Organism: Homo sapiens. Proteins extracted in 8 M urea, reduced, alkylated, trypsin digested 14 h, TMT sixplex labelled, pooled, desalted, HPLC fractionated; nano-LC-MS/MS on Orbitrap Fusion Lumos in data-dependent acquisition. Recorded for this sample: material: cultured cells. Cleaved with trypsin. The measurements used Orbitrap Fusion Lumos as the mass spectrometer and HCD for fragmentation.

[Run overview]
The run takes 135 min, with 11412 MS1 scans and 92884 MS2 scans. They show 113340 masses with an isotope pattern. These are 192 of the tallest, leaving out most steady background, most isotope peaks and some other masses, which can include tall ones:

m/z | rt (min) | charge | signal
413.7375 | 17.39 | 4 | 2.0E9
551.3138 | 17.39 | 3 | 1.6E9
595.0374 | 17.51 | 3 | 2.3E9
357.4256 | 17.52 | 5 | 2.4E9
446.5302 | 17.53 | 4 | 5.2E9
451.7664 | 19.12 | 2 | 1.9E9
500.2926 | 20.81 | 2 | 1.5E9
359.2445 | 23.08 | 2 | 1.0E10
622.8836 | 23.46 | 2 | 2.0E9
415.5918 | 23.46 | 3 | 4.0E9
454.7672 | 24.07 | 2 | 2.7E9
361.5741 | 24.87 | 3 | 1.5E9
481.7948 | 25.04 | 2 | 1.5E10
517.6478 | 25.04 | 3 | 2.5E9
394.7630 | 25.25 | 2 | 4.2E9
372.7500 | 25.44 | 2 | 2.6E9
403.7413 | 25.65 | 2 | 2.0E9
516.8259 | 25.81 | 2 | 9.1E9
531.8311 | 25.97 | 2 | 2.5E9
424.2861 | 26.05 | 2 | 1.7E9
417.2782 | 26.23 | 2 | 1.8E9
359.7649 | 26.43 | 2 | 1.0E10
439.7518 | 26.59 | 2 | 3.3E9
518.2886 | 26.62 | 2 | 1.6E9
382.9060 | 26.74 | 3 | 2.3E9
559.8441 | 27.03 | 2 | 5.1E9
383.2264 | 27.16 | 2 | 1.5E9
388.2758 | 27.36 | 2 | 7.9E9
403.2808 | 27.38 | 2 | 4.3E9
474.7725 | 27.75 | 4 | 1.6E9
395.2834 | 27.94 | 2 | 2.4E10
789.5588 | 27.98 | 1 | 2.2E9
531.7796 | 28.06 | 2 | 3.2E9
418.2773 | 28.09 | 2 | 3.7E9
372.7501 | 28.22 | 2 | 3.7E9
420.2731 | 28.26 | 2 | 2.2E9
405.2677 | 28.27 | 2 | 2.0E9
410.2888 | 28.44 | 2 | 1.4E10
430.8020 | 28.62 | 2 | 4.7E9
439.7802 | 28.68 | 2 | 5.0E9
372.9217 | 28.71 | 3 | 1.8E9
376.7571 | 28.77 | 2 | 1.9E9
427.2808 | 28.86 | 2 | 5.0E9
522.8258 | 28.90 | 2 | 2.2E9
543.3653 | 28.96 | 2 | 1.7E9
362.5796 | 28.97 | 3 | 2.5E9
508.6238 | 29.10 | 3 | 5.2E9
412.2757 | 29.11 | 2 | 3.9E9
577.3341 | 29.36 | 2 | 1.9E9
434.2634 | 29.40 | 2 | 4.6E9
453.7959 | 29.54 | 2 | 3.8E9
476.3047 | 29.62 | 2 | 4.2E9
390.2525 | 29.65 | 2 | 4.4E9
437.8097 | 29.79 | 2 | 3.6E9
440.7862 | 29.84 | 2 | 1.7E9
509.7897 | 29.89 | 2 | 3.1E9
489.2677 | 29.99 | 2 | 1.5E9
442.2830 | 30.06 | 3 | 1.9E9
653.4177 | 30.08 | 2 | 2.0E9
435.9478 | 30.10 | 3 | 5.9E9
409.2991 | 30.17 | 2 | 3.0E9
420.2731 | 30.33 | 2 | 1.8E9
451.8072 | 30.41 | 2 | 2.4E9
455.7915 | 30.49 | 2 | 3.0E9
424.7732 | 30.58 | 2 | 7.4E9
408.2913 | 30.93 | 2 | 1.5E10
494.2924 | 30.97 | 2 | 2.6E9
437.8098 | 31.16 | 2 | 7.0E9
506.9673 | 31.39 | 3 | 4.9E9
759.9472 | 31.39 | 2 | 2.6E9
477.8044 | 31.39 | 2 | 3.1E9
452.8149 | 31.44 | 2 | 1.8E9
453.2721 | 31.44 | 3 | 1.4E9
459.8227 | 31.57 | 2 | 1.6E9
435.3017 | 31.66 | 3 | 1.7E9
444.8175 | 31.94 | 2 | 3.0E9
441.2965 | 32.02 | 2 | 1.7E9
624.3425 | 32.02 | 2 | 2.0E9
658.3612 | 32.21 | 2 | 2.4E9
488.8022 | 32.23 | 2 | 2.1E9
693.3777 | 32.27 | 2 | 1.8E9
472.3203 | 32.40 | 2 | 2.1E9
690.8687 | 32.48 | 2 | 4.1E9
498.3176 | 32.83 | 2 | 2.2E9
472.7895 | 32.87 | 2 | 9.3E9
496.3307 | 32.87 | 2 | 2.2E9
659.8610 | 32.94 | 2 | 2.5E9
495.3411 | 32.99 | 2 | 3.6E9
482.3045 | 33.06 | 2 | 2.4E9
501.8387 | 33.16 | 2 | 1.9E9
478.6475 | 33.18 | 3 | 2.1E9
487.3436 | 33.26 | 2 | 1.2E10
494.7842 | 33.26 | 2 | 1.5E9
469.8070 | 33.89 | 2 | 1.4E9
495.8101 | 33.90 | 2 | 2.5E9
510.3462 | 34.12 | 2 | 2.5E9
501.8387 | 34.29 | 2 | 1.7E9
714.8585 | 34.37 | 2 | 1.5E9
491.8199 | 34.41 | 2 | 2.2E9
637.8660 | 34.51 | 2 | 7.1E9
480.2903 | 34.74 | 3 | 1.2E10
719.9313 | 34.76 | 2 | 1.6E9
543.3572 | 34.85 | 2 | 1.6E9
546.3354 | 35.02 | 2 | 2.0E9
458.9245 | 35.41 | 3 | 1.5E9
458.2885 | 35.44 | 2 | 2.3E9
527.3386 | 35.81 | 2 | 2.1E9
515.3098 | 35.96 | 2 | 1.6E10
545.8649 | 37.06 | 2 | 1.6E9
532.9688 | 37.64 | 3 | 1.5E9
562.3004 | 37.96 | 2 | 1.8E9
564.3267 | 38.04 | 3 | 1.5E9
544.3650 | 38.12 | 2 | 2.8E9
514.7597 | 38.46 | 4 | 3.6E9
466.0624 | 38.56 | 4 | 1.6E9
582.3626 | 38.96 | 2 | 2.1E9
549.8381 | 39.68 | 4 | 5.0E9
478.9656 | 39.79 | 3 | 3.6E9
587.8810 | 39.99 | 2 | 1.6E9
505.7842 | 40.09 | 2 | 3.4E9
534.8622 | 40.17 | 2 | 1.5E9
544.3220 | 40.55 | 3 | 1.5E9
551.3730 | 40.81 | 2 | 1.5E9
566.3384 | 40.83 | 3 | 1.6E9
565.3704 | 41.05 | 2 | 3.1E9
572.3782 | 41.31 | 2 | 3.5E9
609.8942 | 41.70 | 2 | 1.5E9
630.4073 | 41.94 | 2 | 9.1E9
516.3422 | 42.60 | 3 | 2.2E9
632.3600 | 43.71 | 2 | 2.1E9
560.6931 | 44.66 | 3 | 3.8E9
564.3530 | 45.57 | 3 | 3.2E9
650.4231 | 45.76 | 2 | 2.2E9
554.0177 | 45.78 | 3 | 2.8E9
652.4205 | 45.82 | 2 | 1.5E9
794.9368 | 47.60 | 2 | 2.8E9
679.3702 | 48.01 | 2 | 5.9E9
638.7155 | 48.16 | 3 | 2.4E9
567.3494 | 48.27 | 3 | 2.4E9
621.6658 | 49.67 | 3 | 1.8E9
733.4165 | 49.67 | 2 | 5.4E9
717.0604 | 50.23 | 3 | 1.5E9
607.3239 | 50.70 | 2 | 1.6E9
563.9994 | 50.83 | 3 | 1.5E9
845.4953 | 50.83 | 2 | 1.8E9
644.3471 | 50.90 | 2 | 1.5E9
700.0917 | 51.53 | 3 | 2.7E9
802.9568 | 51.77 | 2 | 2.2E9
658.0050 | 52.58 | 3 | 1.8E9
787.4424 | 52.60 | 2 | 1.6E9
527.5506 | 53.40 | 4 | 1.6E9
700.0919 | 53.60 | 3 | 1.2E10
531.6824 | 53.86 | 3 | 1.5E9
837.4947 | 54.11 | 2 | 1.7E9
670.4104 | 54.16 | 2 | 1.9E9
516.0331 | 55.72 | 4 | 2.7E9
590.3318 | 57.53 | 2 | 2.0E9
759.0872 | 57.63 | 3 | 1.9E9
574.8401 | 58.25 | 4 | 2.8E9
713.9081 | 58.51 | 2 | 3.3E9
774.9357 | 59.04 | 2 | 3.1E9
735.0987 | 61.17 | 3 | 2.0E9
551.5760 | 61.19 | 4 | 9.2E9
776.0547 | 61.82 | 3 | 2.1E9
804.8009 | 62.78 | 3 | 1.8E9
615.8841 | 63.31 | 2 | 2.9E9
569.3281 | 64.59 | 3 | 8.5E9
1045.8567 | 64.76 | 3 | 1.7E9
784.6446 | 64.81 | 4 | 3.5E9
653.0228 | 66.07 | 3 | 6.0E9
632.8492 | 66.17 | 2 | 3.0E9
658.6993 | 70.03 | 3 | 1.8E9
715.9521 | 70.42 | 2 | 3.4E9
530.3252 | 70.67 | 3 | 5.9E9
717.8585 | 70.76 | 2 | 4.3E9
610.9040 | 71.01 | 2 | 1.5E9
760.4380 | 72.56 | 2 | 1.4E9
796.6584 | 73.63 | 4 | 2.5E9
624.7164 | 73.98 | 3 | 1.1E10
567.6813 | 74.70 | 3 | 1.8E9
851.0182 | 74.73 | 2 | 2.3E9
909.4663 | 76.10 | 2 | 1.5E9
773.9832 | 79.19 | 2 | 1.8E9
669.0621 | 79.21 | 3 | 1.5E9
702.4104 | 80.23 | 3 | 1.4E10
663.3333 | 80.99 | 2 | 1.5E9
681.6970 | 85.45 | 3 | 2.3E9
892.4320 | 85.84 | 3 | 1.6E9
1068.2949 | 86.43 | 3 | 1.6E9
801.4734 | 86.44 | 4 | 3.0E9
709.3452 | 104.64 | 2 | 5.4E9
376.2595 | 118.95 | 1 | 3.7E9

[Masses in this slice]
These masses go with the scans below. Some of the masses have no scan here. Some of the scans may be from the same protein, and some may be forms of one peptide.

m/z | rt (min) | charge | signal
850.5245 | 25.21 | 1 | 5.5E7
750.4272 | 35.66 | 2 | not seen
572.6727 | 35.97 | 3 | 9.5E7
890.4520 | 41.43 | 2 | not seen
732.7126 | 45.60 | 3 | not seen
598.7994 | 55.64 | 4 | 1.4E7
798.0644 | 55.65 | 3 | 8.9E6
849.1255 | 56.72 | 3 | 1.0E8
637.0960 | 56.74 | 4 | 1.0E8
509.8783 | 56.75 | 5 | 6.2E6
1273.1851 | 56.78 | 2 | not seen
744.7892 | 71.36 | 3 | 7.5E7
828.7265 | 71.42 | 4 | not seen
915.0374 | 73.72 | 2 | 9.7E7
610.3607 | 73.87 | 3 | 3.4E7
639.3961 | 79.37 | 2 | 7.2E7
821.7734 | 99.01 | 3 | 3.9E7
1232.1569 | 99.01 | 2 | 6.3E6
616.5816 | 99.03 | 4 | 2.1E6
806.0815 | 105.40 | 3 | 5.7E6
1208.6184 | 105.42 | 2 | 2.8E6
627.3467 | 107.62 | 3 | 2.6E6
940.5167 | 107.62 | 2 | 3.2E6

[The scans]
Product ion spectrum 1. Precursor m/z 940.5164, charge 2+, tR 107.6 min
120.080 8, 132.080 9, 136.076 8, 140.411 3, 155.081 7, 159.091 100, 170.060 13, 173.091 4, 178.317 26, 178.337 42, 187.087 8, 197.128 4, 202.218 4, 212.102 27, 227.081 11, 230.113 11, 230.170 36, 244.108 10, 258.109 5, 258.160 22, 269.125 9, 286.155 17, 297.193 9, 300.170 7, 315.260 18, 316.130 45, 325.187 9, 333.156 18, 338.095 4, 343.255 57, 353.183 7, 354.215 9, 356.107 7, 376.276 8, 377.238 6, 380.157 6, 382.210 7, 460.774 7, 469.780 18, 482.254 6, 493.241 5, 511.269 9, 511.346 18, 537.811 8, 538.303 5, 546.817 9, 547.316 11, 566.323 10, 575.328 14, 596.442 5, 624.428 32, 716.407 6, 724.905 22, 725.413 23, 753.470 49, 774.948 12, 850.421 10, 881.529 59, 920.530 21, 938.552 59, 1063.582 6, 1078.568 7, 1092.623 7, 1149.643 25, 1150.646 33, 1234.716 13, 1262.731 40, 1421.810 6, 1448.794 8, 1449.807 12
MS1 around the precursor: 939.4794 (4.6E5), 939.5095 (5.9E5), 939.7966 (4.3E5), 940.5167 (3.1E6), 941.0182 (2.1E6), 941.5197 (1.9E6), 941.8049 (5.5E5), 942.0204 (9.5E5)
Assignment: [TMT6plex]-LPALEQGPGGLWVWGA
Assignment confidence: 99%
Next best: -
Protein: Valine--tRNA ligase (VARS1, P26640)
Peak annotations: y3+ at 333.16 | b1+ at 343.26 | b3+ at 511.35 | b4+ at 624.43 | b5+ at 753.47 | b6+ at 881.53 | b7+ at 938.55 | b9+ at 1092.62 | b10+ at 1149.64 | b11+ at 1262.73 | a1+ at 315.26 | internal GP at 155.08 | internal GPG at 212.10 | internal EQ-CO at 230.11 | internal WG at 244.11 | internal EQ at 258.11 | internal WV-CO at 258.16 | internal GPGG at 269.13 | internal WV at 286.16 | internal LW at 300.17 | internal PGGL at 325.19 | internal PGGLW at 511.27 | imm. W at 159.09 | intact tag at 230.17 | b10+ isotope at 1150.65

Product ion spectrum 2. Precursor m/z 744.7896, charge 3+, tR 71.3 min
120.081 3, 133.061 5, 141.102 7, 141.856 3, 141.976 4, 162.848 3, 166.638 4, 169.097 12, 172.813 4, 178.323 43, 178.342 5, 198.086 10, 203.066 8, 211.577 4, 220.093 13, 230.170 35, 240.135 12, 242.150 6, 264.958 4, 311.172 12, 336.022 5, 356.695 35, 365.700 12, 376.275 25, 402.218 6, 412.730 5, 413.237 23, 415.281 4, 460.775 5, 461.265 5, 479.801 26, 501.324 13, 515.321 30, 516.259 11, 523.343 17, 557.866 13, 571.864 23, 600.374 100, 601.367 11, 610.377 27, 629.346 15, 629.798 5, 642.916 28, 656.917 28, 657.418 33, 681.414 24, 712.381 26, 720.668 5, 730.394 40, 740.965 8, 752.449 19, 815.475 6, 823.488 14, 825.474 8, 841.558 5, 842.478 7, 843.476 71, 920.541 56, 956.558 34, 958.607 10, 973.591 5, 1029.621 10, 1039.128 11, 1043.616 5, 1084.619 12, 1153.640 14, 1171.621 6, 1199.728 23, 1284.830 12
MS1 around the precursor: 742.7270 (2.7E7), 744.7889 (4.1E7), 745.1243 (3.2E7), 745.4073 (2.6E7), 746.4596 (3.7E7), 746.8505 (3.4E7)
Assignment: [TMT6plex]-ELK[TMT6plex]EALGIPAAASFK[TMT6plex]
Assignment confidence: 99%
Next best: -
Protein: Bifunctional purine biosynthesis protein ATIC (ATIC, P31939)
Peak annotations: y1+ at 376.28 | y2+ at 523.34 | y3+ at 610.38 | y4+ at 681.41 | y5+ at 752.45 | y6+ at 823.49 | y7+ at 920.54 | y7++ at 460.78 | b3++ at 415.28 | b4+ at 958.61 | b4++ at 479.80 | b5++ at 515.32 | b6++ at 571.86 | b7+ at 1199.73 | b7++ at 600.37 | b8++ at 656.92 | b10++ at 740.97 | internal PA-CO at 141.10 | internal PA at 169.10 | internal PAA at 240.14 | internal ALG at 242.15 | internal PAAA at 311.17 | imm. F at 120.08 | intact tag at 230.17 | b8++ isotope at 657.42

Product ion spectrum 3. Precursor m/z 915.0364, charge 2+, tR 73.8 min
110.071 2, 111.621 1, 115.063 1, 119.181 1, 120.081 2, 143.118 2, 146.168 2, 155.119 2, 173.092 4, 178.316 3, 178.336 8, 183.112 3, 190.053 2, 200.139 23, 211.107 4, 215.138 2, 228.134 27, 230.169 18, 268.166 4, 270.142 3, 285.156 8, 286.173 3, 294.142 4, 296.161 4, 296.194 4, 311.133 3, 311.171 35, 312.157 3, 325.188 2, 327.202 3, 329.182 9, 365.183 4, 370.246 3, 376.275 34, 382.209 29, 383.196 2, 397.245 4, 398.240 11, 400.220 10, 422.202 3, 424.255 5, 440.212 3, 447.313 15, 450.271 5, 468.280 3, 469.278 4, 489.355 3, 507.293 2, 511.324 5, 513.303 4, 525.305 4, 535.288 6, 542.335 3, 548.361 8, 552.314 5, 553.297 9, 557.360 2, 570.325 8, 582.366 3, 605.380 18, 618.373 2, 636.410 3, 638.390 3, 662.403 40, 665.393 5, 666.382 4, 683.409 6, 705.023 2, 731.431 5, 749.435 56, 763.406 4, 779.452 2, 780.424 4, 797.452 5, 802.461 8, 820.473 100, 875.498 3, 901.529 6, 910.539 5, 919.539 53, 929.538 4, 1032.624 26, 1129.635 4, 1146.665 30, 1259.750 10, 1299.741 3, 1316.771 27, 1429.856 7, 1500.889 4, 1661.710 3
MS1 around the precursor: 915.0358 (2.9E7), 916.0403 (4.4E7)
Assignment: NLTALGLNLVASGGTAK[TMT6plex]
Assignment confidence: 99%
Next best: -
Protein: Bifunctional purine biosynthesis protein ATIC (ATIC, P31939)
Peak annotations: y1+ at 376.28 | y2+ at 447.31 | y3+ at 548.36 | y4+ at 605.38 | y5+ at 662.40 | y6+ at 749.44 | y7+ at 820.47 | y8+ at 919.54 | y9+ at 1032.62 | y10+ at 1146.67 | y11+ at 1259.75 | y12+ at 1316.77 | y13+ at 1429.86 | y14+ at 1500.89 | b2+ at 228.13 | b3+ at 329.18 | b4+ at 400.22 | b5+ at 513.30 | b6+ at 570.33 | b7+ at 683.41 | b8+ at 797.45 | b9+ at 910.54 | y6-H2O+ at 731.43 | y7-H2O+ at 802.46 | y8-H2O+ at 901.53 | y10-NH3+ at 1129.64 | y12-NH3+ at 1299.74 | b2-NH3+ at 211.11 | b3-H2O+ at 311.17 | b3-NH3+ at 312.16 | b4-H2O+ at 382.21 | b4-NH3+ at 383.20 | b6-H2O+ at 552.31 | b6-NH3+ at 553.30 | b7-H2O+ at 665.39 | b7-NH3+ at 666.38 | b8-NH3+ at 780.42 | a2+ at 200.14 | internal TA at 173.09 | internal LT at 215.14 | internal LTA-H2O at 268.17 | internal GLN at 285.16 | internal LTA at 286.17 | internal NLV at 327.20 | internal LGLN at 398.24 | intact tag at 230.17

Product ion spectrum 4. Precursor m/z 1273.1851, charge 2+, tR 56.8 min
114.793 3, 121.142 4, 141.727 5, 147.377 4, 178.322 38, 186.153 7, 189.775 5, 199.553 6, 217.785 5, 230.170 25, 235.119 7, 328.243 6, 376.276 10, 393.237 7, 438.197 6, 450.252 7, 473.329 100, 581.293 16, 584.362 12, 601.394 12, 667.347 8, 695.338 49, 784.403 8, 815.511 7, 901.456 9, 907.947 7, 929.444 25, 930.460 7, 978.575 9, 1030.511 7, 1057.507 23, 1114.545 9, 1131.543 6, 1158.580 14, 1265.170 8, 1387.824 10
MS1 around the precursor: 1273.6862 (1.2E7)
Assignment: [TMT6plex]-YGMNPHQTPAQLYTLQPK[TMT6plex]
Assignment confidence: 99%
Next best: -
Protein: Bifunctional purine biosynthesis protein ATIC (ATIC, P31939)
Peak annotations: y1+ at 376.28 | y2+ at 473.33 | y3+ at 601.39 | y5+ at 815.51 | y6+ at 978.58 | y10+ at 1387.82 | b1+ at 393.24 | b2+ at 450.25 | b3+ at 581.29 | b4+ at 695.34 | b6+ at 929.44 | b7+ at 1057.51 | b12++ at 784.40 | y3-NH3+ at 584.36 | b14-NH3++ at 907.95 | a4+ at 667.35 | a6+ at 901.46 | internal PH at 235.12 | intact tag at 230.17

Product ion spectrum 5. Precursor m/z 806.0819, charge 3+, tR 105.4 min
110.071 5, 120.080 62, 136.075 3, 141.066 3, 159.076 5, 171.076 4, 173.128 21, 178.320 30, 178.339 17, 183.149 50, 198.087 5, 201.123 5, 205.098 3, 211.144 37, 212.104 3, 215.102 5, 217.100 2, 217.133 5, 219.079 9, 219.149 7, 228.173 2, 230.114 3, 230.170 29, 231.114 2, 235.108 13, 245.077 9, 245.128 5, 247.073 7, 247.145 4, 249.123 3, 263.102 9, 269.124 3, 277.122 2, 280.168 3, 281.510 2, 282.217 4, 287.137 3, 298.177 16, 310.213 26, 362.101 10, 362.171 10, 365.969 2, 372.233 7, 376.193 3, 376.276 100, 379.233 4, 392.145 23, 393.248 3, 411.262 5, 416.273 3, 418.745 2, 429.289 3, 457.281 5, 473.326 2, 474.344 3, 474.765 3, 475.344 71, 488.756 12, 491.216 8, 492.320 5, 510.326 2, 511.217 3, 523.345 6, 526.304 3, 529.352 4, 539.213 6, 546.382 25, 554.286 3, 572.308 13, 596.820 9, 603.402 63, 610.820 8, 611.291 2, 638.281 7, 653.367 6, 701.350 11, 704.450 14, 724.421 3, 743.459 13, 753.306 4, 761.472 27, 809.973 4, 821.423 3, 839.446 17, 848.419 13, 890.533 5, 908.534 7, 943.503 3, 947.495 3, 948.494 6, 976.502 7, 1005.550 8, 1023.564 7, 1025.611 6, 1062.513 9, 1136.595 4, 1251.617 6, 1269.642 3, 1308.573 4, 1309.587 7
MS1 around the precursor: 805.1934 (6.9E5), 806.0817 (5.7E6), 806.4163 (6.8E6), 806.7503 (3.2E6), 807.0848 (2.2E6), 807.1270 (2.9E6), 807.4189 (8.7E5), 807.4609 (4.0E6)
Assignment: SLPIVFDEFVDMDFGTGAVK[TMT6plex]
Assignment confidence: 99%
Next best: -
Protein: Valine--tRNA ligase (VARS1, P26640)
Peak annotations: y1+ at 376.28 | y2+ at 475.34 | y3+ at 546.38 | y4+ at 603.40 | y5+ at 704.45 | y6+ at 761.47 | y7+ at 908.53 | y8+ at 1023.56 | y10+ at 1269.64 | b2+ at 201.12 | b3+ at 298.18 | b4+ at 411.26 | b5+ at 510.33 | y3-NH3+ at 529.35 | y6-H2O+ at 743.46 | y6-H2O++ at 372.23 | y7-H2O+ at 890.53 | y8-H2O+ at 1005.55 | y9-H2O+ at 1136.60 | y10-H2O+ at 1251.62 | b3-H2O+ at 280.17 | b4-H2O+ at 393.25 | b5-H2O+ at 492.32 | a2+ at 173.13 | internal GT-H2O at 141.07 | internal GT at 159.08 | internal LP-CO at 183.15 | internal FG at 205.10 | internal LP at 211.14 | internal TGA-H2O at 212.10 | internal VD at 215.10 | internal DM-CO at 219.08 | internal VF-CO at 219.15 | internal TGA at 230.11 | internal FD-CO at 235.11 | internal DE at 245.08 | internal DM at 247.07 | internal VF at 247.15 | internal FD at 263.10 | internal GTGA at 287.14 | internal PIV at 310.21 | internal DMD at 362.10 | internal VFD at 362.17 | internal FDE at 392.15 | internal PIVF at 457.28 | internal VFDE at 491.22 | internal FDEF at 539.21 | internal PIVFD at 572.31 | internal PIVFDE at 701.35 | imm. F at 120.08 | intact tag at 230.17

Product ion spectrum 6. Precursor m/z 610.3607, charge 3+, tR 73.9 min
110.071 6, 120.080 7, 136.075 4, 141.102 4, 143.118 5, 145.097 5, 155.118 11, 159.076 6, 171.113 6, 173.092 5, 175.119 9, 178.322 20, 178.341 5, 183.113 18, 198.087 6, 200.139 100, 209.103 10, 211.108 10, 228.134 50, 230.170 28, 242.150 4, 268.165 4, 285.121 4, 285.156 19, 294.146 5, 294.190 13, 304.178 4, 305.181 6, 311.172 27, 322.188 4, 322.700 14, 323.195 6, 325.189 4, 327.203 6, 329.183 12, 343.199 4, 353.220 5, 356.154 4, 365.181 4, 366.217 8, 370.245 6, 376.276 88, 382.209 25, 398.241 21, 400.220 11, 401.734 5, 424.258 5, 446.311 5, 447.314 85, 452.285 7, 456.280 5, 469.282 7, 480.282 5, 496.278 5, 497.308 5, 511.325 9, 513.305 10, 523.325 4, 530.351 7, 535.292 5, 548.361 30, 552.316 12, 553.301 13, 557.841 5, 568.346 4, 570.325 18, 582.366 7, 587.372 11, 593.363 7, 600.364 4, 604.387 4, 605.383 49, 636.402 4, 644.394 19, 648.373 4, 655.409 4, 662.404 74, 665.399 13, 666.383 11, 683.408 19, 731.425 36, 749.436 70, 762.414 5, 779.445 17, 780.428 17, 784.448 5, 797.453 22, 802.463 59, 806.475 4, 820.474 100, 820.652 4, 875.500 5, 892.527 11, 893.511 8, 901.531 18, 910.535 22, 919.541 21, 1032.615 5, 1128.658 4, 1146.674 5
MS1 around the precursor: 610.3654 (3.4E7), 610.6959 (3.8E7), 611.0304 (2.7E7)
Same neutral mass as scan 3, at another charge and at about the same time. Recurring here: scan 3's y2+, y3+, y4+, y5+, y6+, y7+, y8+ and y10+.
Assignment: NLTALGLNLVASGGTAK[TMT6plex]
Assignment confidence: 99%
Next best: -
Protein: Bifunctional purine biosynthesis protein ATIC (ATIC, P31939)
Peak annotations: y1+ at 376.28 | y2+ at 447.31 | y3+ at 548.36 | y4+ at 605.38 | y5+ at 662.40 | y6+ at 749.44 | y7+ at 820.47 | y8+ at 919.54 | y10+ at 1146.67 | b2+ at 228.13 | b3+ at 329.18 | b4+ at 400.22 | b5+ at 513.31 | b6+ at 570.33 | b7+ at 683.41 | b8+ at 797.45 | b9+ at 910.54 | y3-H2O+ at 530.35 | y4-H2O+ at 587.37 | y4-H2O++ at 294.19 | y5-H2O+ at 644.39 | y5-H2O++ at 322.70 | y5-NH3++ at 323.20 | y6-H2O+ at 731.43 | y6-H2O++ at 366.22 | y7-H2O+ at 802.46 | y7-H2O++ at 401.73 | y8-H2O+ at 901.53 | y10-H2O+ at 1128.66 | b2-NH3+ at 211.11 | b3-H2O+ at 311.17 | b4-H2O+ at 382.21 | b5-NH3+ at 496.28 | b6-H2O+ at 552.32 | b6-NH3+ at 553.30 | b7-H2O+ at 665.40 | b7-NH3+ at 666.38 | b8-H2O+ at 779.45 | b8-NH3+ at 780.43 | b9-H2O+ at 892.53 | b9-NH3+ at 893.51 | a2+ at 200.14 | internal LG-CO at 143.12 | internal TA-CO at 145.10 | internal AS at 159.08 | internal LG at 171.11 | internal TA at 173.09 | internal ALG at 242.15 | internal GLN at 285.16 | internal NLV at 327.20 | internal TALG at 343.20 | internal LGLN at 398.24 | intact tag at 230.17

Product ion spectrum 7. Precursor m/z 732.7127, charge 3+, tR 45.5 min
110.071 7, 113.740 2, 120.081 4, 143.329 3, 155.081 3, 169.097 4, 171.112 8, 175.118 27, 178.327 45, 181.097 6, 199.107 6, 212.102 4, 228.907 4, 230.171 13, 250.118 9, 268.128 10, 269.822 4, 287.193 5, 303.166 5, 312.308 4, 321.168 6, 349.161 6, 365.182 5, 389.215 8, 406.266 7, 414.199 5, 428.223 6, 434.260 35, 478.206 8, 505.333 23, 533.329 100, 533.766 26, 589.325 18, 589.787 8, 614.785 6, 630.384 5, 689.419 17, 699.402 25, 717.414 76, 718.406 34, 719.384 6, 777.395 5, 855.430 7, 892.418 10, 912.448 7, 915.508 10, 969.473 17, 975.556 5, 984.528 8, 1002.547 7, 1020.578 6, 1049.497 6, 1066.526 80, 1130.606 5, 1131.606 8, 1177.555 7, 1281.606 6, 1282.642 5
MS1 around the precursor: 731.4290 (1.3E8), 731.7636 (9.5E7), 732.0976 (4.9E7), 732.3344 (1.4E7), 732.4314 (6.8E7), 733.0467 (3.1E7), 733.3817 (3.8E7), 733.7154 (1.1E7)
Assignment: [TMT6plex]-GFVPSPTSQPGGHESLVDR
Assignment confidence: 99%
Next best: -
Protein: Valine--tRNA ligase (VARS1, P26640)
Peak annotations: y1+ at 175.12 | y3+ at 389.22 | y5+ at 589.33 | y7+ at 855.43 | y7++ at 428.22 | y8+ at 912.45 | y9+ at 969.47 | y10+ at 1066.53 | y10++ at 533.77 | y12+ at 1281.61 | b1+ at 287.19 | b2+ at 434.26 | b3+ at 533.33 | b4+ at 630.38 | b5+ at 717.41 | b7+ at 915.51 | b8+ at 1002.55 | b9+ at 1130.61 | y10-NH3+ at 1049.50 | y11-NH3+ at 1177.56 | b5-H2O+ at 699.40 | b8-H2O+ at 984.53 | a2+ at 406.27 | a3+ at 505.33 | a5+ at 689.42 | internal PG at 155.08 | internal PT-CO at 171.11 | internal PT-H2O at 181.10 | internal PT at 199.11 | internal PGG at 212.10 | internal PGGH at 349.16 | internal PTSQ at 414.20 | internal PGGHE at 478.21 | imm. H at 110.07 | imm. F at 120.08 | intact tag at 230.17

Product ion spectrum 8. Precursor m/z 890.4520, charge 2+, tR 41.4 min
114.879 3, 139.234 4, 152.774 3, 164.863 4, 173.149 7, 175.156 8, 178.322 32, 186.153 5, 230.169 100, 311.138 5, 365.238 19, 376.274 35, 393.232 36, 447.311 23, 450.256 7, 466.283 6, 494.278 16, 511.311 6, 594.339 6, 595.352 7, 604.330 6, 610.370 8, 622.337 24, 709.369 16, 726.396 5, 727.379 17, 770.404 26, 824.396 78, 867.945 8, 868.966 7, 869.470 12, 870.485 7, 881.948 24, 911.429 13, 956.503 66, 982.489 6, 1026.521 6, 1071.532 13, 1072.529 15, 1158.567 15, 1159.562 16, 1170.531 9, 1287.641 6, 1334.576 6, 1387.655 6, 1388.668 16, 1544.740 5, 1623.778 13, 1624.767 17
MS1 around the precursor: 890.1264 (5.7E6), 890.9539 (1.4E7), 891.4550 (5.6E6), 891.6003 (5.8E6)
Assignment: [TMT6plex]-YTQSN[Deamidated]SVC[Carbamidomethyl]YAK[TMT6plex]
Assignment confidence: 99%
Next best: -
Protein: Bifunctional purine biosynthesis protein ATIC (ATIC, P31939)
Peak annotations: y1+ at 376.27 | y2+ at 447.31 | y3+ at 610.37 | y4+ at 770.40 | y5+ at 869.47 | y6+ at 956.50 | y7+ at 1071.53 | y8+ at 1158.57 | y10+ at 1387.66 | b1+ at 393.23 | b2+ at 494.28 | b3+ at 622.34 | b4+ at 709.37 | b5+ at 824.40 | b6+ at 911.43 | b8+ at 1170.53 | b3-H2O+ at 604.33 | a1+ at 365.24 | a2+ at 466.28 | a3+ at 594.34 | intact tag at 230.17 | y7+ isotope at 1072.53 | y8+ isotope at 1159.56

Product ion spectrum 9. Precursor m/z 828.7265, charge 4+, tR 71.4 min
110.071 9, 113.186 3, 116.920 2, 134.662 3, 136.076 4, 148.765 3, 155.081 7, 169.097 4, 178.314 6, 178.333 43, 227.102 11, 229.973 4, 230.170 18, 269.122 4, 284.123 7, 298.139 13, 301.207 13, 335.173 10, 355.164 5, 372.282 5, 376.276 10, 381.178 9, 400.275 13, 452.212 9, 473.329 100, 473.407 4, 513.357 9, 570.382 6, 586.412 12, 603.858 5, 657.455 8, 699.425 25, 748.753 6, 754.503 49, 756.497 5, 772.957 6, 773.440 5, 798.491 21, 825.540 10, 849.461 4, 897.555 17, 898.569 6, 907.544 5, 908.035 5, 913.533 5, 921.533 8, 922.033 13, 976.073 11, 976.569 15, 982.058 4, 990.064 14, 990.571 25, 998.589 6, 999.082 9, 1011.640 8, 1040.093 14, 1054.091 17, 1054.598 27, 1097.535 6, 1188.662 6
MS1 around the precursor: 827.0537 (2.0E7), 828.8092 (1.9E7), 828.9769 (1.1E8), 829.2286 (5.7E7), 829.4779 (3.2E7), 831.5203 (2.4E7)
Assignment: [TMT6plex]-AVLGEVVLYSGARPLSHQPGPEAPALPK[TMT6plex]
Assignment confidence: 99%
Next best: -
Protein: Valine--tRNA ligase (VARS1, P26640)
Peak annotations: y1+ at 376.28 | y2+ at 473.33 | y3+ at 586.41 | y4+ at 657.46 | y5+ at 754.50 | y6+ at 825.54 | b1+ at 301.21 | b2+ at 400.28 | b3+ at 513.36 | b4+ at 570.38 | b5+ at 699.43 | b6+ at 798.49 | b7+ at 897.56 | b13++ at 772.96 | b16++ at 921.53 | b17++ at 990.06 | b18++ at 1054.09 | a2+ at 372.28 | internal PG at 155.08 | internal AP at 169.10 | internal PE at 227.10 | internal GPE at 284.12 | internal PEA at 298.14 | internal GPEA at 355.16 | internal PGPE at 381.18 | internal PGPEA at 452.21 | imm. H at 110.07 | imm. Y at 136.08 | intact tag at 230.17 | b16++ isotope at 922.03 | b17++ isotope at 990.57 | b18++ isotope at 1054.60

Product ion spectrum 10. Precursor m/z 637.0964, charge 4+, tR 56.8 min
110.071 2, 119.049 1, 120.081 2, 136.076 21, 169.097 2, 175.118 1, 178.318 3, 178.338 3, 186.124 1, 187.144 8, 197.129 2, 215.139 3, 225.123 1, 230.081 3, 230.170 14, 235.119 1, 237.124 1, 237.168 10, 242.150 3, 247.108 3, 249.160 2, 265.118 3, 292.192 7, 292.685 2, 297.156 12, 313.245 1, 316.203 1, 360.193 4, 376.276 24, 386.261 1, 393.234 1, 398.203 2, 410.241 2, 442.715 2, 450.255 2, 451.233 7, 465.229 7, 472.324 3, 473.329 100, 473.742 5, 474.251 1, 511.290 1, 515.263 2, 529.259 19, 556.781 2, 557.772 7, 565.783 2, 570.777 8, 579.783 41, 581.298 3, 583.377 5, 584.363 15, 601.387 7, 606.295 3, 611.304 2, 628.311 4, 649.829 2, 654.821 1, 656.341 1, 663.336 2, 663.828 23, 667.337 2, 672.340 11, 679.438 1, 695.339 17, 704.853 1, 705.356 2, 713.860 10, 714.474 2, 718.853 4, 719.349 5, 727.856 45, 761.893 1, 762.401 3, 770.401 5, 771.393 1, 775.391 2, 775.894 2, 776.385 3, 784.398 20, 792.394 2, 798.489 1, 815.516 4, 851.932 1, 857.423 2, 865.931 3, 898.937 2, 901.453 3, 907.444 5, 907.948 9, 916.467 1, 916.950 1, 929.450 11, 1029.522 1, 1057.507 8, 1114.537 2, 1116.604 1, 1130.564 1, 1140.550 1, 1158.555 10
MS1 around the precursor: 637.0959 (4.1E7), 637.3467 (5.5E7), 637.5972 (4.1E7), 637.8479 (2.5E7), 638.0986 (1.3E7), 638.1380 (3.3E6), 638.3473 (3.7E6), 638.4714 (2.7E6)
The same neutral mass as scan 4, in a different charge state and at about the same time. The peaks in common include that scan's b4+, b6+, b7+, b12++, y1+, y2+, y3+ and y5+.
Assignment: [TMT6plex]-YGMNPHQTPAQLYTLQPK[TMT6plex]
Assignment confidence: 99%
Next best: -
Protein: Bifunctional purine biosynthesis protein ATIC (ATIC, P31939)
Peak annotations: y1+ at 376.28 | y2+ at 473.33 | y2++ at 237.17 | y3+ at 601.39 | y4+ at 714.47 | y5+ at 815.52 | b1+ at 393.23 | b2+ at 450.26 | b3+ at 581.30 | b4+ at 695.34 | b5+ at 792.39 | b6+ at 929.45 | b6++ at 465.23 | b7+ at 1057.51 | b7++ at 529.26 | b8+ at 1158.56 | b8++ at 579.78 | b9++ at 628.31 | b10++ at 663.83 | b11++ at 727.86 | b12++ at 784.40 | b13++ at 865.93 | y3-H2O+ at 583.38 | y3-NH3+ at 584.36 | y3-NH3++ at 292.69 | y5-NH3+ at 798.49 | b8-H2O+ at 1140.55 | b8-H2O++ at 570.78 | b10-H2O++ at 654.82 | b11-H2O++ at 718.85 | b11-NH3++ at 719.35 | b12-H2O++ at 775.39 | b13-NH3++ at 857.42 | b14-H2O++ at 907.44 | b14-NH3++ at 907.95 | a6+ at 901.45 | a7+ at 1029.52 | a8+ at 1130.56 | internal PA at 169.10 | internal TL-CO at 187.14 | internal TL-H2O at 197.13 | internal TL at 215.14 | internal PH at 235.12 | internal YT-CO at 237.12 | internal QL at 242.15 | internal YT-H2O at 247.11 | internal YT at 265.12 | internal PAQ at 297.16 | internal QTPA at 398.20 | internal PAQL at 410.24 | imm. H at 110.07 | imm. Y at 136.08 | intact tag at 230.17 | b12-H2O++ isotope at 775.89

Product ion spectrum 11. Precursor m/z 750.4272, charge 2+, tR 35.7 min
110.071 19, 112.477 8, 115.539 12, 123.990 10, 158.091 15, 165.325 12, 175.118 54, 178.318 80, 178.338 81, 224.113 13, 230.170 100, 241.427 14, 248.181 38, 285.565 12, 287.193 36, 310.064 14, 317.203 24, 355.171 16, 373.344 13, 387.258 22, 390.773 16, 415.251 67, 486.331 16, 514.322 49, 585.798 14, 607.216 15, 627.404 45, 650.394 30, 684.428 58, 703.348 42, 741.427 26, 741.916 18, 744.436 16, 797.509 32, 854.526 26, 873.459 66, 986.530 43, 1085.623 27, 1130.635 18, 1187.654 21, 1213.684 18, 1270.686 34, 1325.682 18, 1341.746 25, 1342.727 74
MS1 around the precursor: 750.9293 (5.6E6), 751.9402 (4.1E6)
Assignment: [TMT6plex]-GQVIGIGAGQQSR
Assignment confidence: 99%
Next best: -
Protein: Bifunctional purine biosynthesis protein ATIC (ATIC, P31939)
Peak annotations: y1+ at 175.12 | y7+ at 703.35 | y9+ at 873.46 | y10+ at 986.53 | y11+ at 1085.62 | y12+ at 1213.68 | b1+ at 287.19 | b2+ at 415.25 | b3+ at 514.32 | b4+ at 627.40 | b5+ at 684.43 | b6+ at 797.51 | b7+ at 854.53 | y1-NH3+ at 158.09 | a2+ at 387.26 | a3+ at 486.33 | parent-H2O++ at 741.43 | parent-NH3++ at 741.92 | intact tag at 230.17

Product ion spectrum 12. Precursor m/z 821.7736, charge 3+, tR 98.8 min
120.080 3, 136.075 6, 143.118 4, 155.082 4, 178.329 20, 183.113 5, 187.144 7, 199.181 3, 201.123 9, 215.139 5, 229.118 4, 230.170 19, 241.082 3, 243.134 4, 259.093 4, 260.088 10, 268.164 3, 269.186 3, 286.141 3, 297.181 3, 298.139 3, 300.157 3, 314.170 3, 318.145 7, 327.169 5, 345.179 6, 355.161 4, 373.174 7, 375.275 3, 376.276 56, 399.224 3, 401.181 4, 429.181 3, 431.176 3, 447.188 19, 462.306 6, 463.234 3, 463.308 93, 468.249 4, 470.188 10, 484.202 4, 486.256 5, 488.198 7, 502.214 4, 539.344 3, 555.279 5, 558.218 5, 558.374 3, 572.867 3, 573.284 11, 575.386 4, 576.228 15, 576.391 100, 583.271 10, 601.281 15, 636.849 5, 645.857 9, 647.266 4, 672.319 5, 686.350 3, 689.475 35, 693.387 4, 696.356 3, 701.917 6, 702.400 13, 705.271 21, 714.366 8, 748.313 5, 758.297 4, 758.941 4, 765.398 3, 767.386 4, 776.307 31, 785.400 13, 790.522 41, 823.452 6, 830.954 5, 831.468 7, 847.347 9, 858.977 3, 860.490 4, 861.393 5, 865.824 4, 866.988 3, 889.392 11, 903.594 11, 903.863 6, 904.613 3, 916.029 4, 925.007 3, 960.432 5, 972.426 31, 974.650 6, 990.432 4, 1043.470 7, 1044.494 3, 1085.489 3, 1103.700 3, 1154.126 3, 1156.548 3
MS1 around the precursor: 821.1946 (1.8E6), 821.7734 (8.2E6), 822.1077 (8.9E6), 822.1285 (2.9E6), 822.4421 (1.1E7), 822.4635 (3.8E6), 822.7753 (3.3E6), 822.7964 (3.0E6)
Assignment: EVSDGIIAPGYEEEALTILSK[TMT6plex]
Assignment confidence: 99%
Next best: -
Protein: Bifunctional purine biosynthesis protein ATIC (ATIC, P31939)
Peak annotations: y1+ at 376.28 | y2+ at 463.31 | y3+ at 576.39 | y4+ at 689.48 | y5+ at 790.52 | y7+ at 974.65 | b2+ at 229.12 | b4+ at 431.18 | b5+ at 488.20 | b6+ at 601.28 | b7+ at 714.37 | b8+ at 785.40 | y13-H2O++ at 830.95 | b3-H2O+ at 298.14 | b5-H2O+ at 470.19 | b6-H2O+ at 583.27 | b7-H2O+ at 696.36 | b8-H2O+ at 767.39 | a2+ at 201.12 | a6+ at 573.28 | internal PG at 155.08 | internal LT-CO at 187.14 | internal LT at 215.14 | internal EE-H2O at 241.08 | internal EE at 259.09 | internal SDG at 260.09 | internal DGI at 286.14 | internal EAL at 314.17 | internal PGY at 318.15 | internal SDGI at 373.17 | internal DGII at 399.22 | internal PGYE at 447.19 | internal PGYEE at 576.23 | internal PGYEEE at 705.27 | imm. Y at 136.08 | intact tag at 230.17

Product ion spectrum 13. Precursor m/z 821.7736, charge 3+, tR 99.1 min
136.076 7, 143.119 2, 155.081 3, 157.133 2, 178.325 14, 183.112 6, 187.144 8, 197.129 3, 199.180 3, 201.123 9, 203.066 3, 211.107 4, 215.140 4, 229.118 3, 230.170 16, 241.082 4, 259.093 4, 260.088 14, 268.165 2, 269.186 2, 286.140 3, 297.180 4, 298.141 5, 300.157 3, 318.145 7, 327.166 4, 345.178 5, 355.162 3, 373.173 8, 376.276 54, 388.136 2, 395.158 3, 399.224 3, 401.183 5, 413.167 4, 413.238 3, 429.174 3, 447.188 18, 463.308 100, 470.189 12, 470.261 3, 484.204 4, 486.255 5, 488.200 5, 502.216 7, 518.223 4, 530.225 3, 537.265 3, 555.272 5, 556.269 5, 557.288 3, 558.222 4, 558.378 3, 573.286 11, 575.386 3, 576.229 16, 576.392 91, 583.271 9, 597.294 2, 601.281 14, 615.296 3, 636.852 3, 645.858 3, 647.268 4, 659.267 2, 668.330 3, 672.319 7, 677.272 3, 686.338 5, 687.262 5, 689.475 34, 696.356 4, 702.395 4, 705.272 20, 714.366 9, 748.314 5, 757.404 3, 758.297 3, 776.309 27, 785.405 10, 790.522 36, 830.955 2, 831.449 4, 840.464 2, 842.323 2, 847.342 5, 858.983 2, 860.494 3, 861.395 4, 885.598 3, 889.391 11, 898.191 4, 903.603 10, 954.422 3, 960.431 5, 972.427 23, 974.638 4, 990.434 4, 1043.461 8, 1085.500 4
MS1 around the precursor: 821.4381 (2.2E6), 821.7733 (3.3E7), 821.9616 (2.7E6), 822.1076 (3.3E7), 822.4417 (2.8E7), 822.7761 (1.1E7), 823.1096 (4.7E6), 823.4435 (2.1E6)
The same precursor as scan 12 and at about the same time. Shared peaks include scan 12's b7+, b8+, y1+, y2+, y3+, y4+, y5+ and y7+.
Assignment: EVSDGIIAPGYEEEALTILSK[TMT6plex]
Assignment confidence: 99%
Next best: -
Protein: Bifunctional purine biosynthesis protein ATIC (ATIC, P31939)
Peak annotations: y1+ at 376.28 | y2+ at 463.31 | y3+ at 576.39 | y4+ at 689.48 | y5+ at 790.52 | y6+ at 903.60 | y7+ at 974.64 | b2+ at 229.12 | b5+ at 488.20 | b6+ at 601.28 | b7+ at 714.37 | b8+ at 785.41 | y3-H2O+ at 558.38 | y6-H2O+ at 885.60 | y13-H2O++ at 830.96 | y13-NH3++ at 831.45 | b2-H2O+ at 211.11 | b3-H2O+ at 298.14 | b4-H2O+ at 413.17 | b5-H2O+ at 470.19 | b6-H2O+ at 583.27 | b7-H2O+ at 696.36 | a2+ at 201.12 | a6+ at 573.29 | a8+ at 757.40 | internal PG at 155.08 | internal LT-CO at 187.14 | internal LT-H2O at 197.13 | internal SD at 203.07 | internal LT at 215.14 | internal EE-H2O at 241.08 | internal EE at 259.09 | internal SDG at 260.09 | internal DGI at 286.14 | internal PGY at 318.15 | internal SDGI at 373.17 | internal EEE at 388.14 | internal DGII at 399.22 | internal PGYE at 447.19 | internal PGYEE at 576.23 | internal PGYEEE at 705.27 | imm. Y at 136.08 | intact tag at 230.17

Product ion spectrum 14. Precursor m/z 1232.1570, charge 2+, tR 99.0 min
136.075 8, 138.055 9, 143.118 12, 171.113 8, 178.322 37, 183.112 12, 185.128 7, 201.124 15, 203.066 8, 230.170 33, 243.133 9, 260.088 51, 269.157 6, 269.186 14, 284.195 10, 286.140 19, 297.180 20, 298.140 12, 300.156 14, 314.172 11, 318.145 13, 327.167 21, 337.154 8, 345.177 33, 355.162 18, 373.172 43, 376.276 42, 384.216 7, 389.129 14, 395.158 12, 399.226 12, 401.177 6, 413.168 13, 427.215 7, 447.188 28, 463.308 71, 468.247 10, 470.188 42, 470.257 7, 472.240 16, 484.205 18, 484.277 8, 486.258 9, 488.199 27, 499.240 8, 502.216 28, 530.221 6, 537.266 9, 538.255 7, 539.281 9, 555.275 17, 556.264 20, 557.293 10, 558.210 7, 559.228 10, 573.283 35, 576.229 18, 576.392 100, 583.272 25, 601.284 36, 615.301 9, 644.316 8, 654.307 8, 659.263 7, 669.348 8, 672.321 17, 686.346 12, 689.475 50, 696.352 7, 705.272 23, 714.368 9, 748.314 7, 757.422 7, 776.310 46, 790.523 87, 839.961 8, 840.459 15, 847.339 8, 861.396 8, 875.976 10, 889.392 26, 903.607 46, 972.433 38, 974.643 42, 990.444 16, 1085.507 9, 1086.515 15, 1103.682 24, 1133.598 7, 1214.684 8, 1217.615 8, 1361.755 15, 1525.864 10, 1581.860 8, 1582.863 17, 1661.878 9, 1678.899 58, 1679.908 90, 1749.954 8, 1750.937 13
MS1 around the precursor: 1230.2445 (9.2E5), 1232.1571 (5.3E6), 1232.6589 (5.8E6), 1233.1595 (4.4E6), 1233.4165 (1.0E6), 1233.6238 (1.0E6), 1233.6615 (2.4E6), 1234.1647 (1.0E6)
The same neutral mass as scan 12, in a different charge state and at about the same time. Recurring here: that scan's b6+, b7+, y1+, y2+, y3+, y4+, y5+ and y7+.
Assignment: EVSDGIIAPGYEEEALTILSK[TMT6plex]
Assignment confidence: 99%
Next best: -
Protein: Bifunctional purine biosynthesis protein ATIC (ATIC, P31939)
Peak annotations: y1+ at 376.28 | y2+ at 463.31 | y3+ at 576.39 | y4+ at 689.48 | y5+ at 790.52 | y6+ at 903.61 | y7+ at 974.64 | y8+ at 1103.68 | y12+ at 1581.86 | y13+ at 1678.90 | y13++ at 839.96 | y14+ at 1749.95 | b5+ at 488.20 | b6+ at 601.28 | b7+ at 714.37 | y13-NH3+ at 1661.88 | b3-H2O+ at 298.14 | b4-H2O+ at 413.17 | b5-H2O+ at 470.19 | b6-H2O+ at 583.27 | b7-H2O+ at 696.35 | a2+ at 201.12 | internal SDG at 260.09 | internal GII at 284.20 | internal DGI at 286.14 | internal EAL at 314.17 | internal PGY at 318.15 | internal SDGI at 373.17 | internal DGII at 399.23 | internal PGYE at 447.19 | internal PGYEE at 576.23 | internal PGYEEE at 705.27 | imm. Y at 136.08 | intact tag at 230.17 | y13++ isotope at 840.46 | y13+ isotope at 1679.91

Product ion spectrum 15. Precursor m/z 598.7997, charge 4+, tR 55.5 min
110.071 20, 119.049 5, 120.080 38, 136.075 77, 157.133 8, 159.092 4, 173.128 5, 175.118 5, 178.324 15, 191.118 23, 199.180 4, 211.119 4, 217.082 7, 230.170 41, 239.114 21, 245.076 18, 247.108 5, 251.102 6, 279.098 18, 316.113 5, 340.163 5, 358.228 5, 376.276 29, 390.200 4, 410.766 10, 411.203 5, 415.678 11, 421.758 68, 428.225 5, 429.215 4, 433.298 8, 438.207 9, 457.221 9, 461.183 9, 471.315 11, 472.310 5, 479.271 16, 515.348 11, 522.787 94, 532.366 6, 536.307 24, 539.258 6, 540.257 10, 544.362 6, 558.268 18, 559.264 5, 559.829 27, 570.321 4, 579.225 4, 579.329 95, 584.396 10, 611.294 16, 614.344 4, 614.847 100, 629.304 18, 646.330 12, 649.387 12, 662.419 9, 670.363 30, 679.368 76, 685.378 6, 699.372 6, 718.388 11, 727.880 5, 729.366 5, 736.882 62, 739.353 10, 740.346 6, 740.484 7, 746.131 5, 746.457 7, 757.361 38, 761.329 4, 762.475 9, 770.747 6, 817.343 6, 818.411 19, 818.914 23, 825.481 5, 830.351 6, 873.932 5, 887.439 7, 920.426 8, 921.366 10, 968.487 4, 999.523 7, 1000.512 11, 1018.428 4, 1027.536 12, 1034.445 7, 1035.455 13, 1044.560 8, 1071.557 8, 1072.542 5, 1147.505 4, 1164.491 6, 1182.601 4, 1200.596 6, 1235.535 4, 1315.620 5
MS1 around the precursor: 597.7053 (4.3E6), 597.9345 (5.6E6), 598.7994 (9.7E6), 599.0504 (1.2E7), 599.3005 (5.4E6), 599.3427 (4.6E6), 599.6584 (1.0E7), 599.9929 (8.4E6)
Assignment: AFTHTAQYDEAISDYFRK[TMT6plex]
Assignment confidence: 99%
Next best: -
Protein: Bifunctional purine biosynthesis protein ATIC (ATIC, P31939)
Peak annotations: y1+ at 376.28 | y4++ at 421.76 | y5++ at 479.27 | y6+ at 1044.56 | y6++ at 522.79 | y7++ at 579.33 | y8++ at 614.85 | y9++ at 679.37 | y10++ at 736.88 | y11++ at 818.41 | y14++ at 968.49 | b4+ at 457.22 | b5+ at 558.27 | b6+ at 629.30 | b7+ at 757.36 | b8+ at 920.43 | b9+ at 1035.46 | b10+ at 1164.49 | b11+ at 1235.54 | y2-NH3+ at 515.35 | y3-NH3+ at 662.42 | y4-NH3+ at 825.48 | y6-NH3+ at 1027.54 | y7-H2O++ at 570.32 | y9-H2O++ at 670.36 | y10-H2O++ at 727.88 | y12-NH3++ at 873.93 | b5-H2O+ at 540.26 | b6-H2O+ at 611.29 | b7-H2O+ at 739.35 | b9-NH3+ at 1018.43 | a2+ at 191.12 | a7+ at 729.37 | internal TH-CO at 211.12 | internal DE-CO at 217.08 | internal TH at 239.11 | internal DE at 245.08 | internal YD-CO at 251.10 | internal YD at 279.10 | internal DEA at 316.11 | internal THT at 340.16 | internal HTAQ at 438.21 | imm. H at 110.07 | imm. F at 120.08 | imm. Y at 136.08 | intact tag at 230.17 | y11++ isotope at 818.91

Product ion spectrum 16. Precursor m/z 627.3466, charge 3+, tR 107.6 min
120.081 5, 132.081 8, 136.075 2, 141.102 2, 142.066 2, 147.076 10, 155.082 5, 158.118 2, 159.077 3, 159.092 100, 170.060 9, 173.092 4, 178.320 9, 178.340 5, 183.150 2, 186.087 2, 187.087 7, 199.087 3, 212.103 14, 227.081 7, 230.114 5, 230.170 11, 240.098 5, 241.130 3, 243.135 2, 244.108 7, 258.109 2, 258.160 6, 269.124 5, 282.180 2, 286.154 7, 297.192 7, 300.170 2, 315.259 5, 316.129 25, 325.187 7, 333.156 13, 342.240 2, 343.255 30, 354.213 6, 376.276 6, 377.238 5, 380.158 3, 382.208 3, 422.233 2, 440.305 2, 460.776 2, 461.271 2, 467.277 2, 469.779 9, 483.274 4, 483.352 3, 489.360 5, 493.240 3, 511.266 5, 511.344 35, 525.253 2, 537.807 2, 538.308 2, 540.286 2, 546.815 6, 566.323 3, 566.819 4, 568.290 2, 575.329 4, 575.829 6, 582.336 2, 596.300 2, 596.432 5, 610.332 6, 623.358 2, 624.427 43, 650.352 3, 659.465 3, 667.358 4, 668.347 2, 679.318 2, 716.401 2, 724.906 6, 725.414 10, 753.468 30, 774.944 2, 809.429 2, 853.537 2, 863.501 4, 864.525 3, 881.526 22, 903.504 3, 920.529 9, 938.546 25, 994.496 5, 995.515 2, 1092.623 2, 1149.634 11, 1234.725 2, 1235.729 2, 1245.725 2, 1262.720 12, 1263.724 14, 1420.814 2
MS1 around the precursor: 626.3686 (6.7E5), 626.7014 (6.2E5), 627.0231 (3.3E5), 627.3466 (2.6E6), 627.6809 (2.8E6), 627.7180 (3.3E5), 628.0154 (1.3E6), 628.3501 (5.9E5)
The same neutral mass as scan 1, at another charge and at about the same time. Recurring here: that scan's b4+, b5+, b6+, b7+, b9+, b10+, b11+ and y3+.
Assignment: [TMT6plex]-LPALEQGPGGLWVWGA
Assignment confidence: 99%
Next best: -
Protein: Valine--tRNA ligase (VARS1, P26640)
Peak annotations: y2+ at 147.08 | y3+ at 333.16 | b1+ at 343.26 | b2+ at 440.31 | b3+ at 511.34 | b4+ at 624.43 | b5+ at 753.47 | b6+ at 881.53 | b7+ at 938.55 | b9+ at 1092.62 | b10+ at 1149.63 | b11+ at 1262.72 | b7-H2O+ at 920.53 | a1+ at 315.26 | a3+ at 483.35 | a4+ at 596.43 | a6+ at 853.54 | a11+ at 1234.73 | internal GP at 155.08 | internal QG at 186.09 | internal GPG at 212.10 | internal EQ-CO at 230.11 | internal EQ-H2O at 240.10 | internal LE at 243.14 | internal WG at 244.11 | internal EQ at 258.11 | internal WV-CO at 258.16 | internal GPGG at 269.12 | internal PAL at 282.18 | internal WV at 286.15 | internal LW at 300.17 | internal PGGL at 325.19 | internal PGGLW at 511.27 | internal PALEQG at 596.30 | internal PGGLWV at 610.33 | imm. W at 159.09 | intact tag at 230.17 | a11+ isotope at 1235.73 | b11+ isotope at 1263.72

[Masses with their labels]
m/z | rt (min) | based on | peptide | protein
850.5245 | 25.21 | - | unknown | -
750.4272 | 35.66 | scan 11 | [TMT6plex]-GQVIGIGAGQQSR | ATIC
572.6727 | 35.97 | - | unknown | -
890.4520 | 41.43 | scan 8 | [TMT6plex]-YTQSN[Deamidated]SVC[Carbamidomethyl]YAK[TMT6plex] | ATIC
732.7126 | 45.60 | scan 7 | [TMT6plex]-GFVPSPTSQPGGHESLVDR | VARS1
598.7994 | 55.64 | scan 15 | AFTHTAQYDEAISDYFRK[TMT6plex] | ATIC
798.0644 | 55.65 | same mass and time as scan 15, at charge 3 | AFTHTAQYDEAISDYFRK[TMT6plex] | ATIC
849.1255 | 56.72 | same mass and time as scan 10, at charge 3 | [TMT6plex]-YGMNPHQTPAQLYTLQPK[TMT6plex] | ATIC
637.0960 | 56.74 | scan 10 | [TMT6plex]-YGMNPHQTPAQLYTLQPK[TMT6plex] | ATIC
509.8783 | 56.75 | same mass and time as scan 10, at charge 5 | [TMT6plex]-YGMNPHQTPAQLYTLQPK[TMT6plex] | ATIC
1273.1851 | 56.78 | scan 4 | [TMT6plex]-YGMNPHQTPAQLYTLQPK[TMT6plex] | ATIC
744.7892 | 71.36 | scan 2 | [TMT6plex]-ELK[TMT6plex]EALGIPAAASFK[TMT6plex] | ATIC
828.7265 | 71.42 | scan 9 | [TMT6plex]-AVLGEVVLYSGARPLSHQPGPEAPALPK[TMT6plex] | VARS1
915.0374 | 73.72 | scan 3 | NLTALGLNLVASGGTAK[TMT6plex] | ATIC
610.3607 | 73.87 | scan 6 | NLTALGLNLVASGGTAK[TMT6plex] | ATIC
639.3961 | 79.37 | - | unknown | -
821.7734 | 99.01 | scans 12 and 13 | EVSDGIIAPGYEEEALTILSK[TMT6plex] | ATIC
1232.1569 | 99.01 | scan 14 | EVSDGIIAPGYEEEALTILSK[TMT6plex] | ATIC
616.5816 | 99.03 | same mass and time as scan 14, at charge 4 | EVSDGIIAPGYEEEALTILSK[TMT6plex] | ATIC
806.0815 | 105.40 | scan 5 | SLPIVFDEFVDMDFGTGAVK[TMT6plex] | VARS1
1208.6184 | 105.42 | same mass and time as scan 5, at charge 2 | SLPIVFDEFVDMDFGTGAVK[TMT6plex] | VARS1
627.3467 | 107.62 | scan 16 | [TMT6plex]-LPALEQGPGGLWVWGA | VARS1
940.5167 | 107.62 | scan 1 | [TMT6plex]-LPALEQGPGGLWVWGA | VARS1

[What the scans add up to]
- Scans 1, 5, 7, 9 and 16: 4 peptides of Valine--tRNA ligase (VARS1, P26640). These scans cover residues 57-72, 202-229, 572-591 and 967-985 of its 1264 residues.
- Scans 2, 3, 4, 6, 8, 10, 11, 12, 13, 14 and 15: 7 peptides of Bifunctional purine biosynthesis protein ATIC (ATIC, P31939). These scans cover residues 23-39, 178-195, 208-225, 252-266, 336-356, 427-437 and 439-451 of its 592 residues.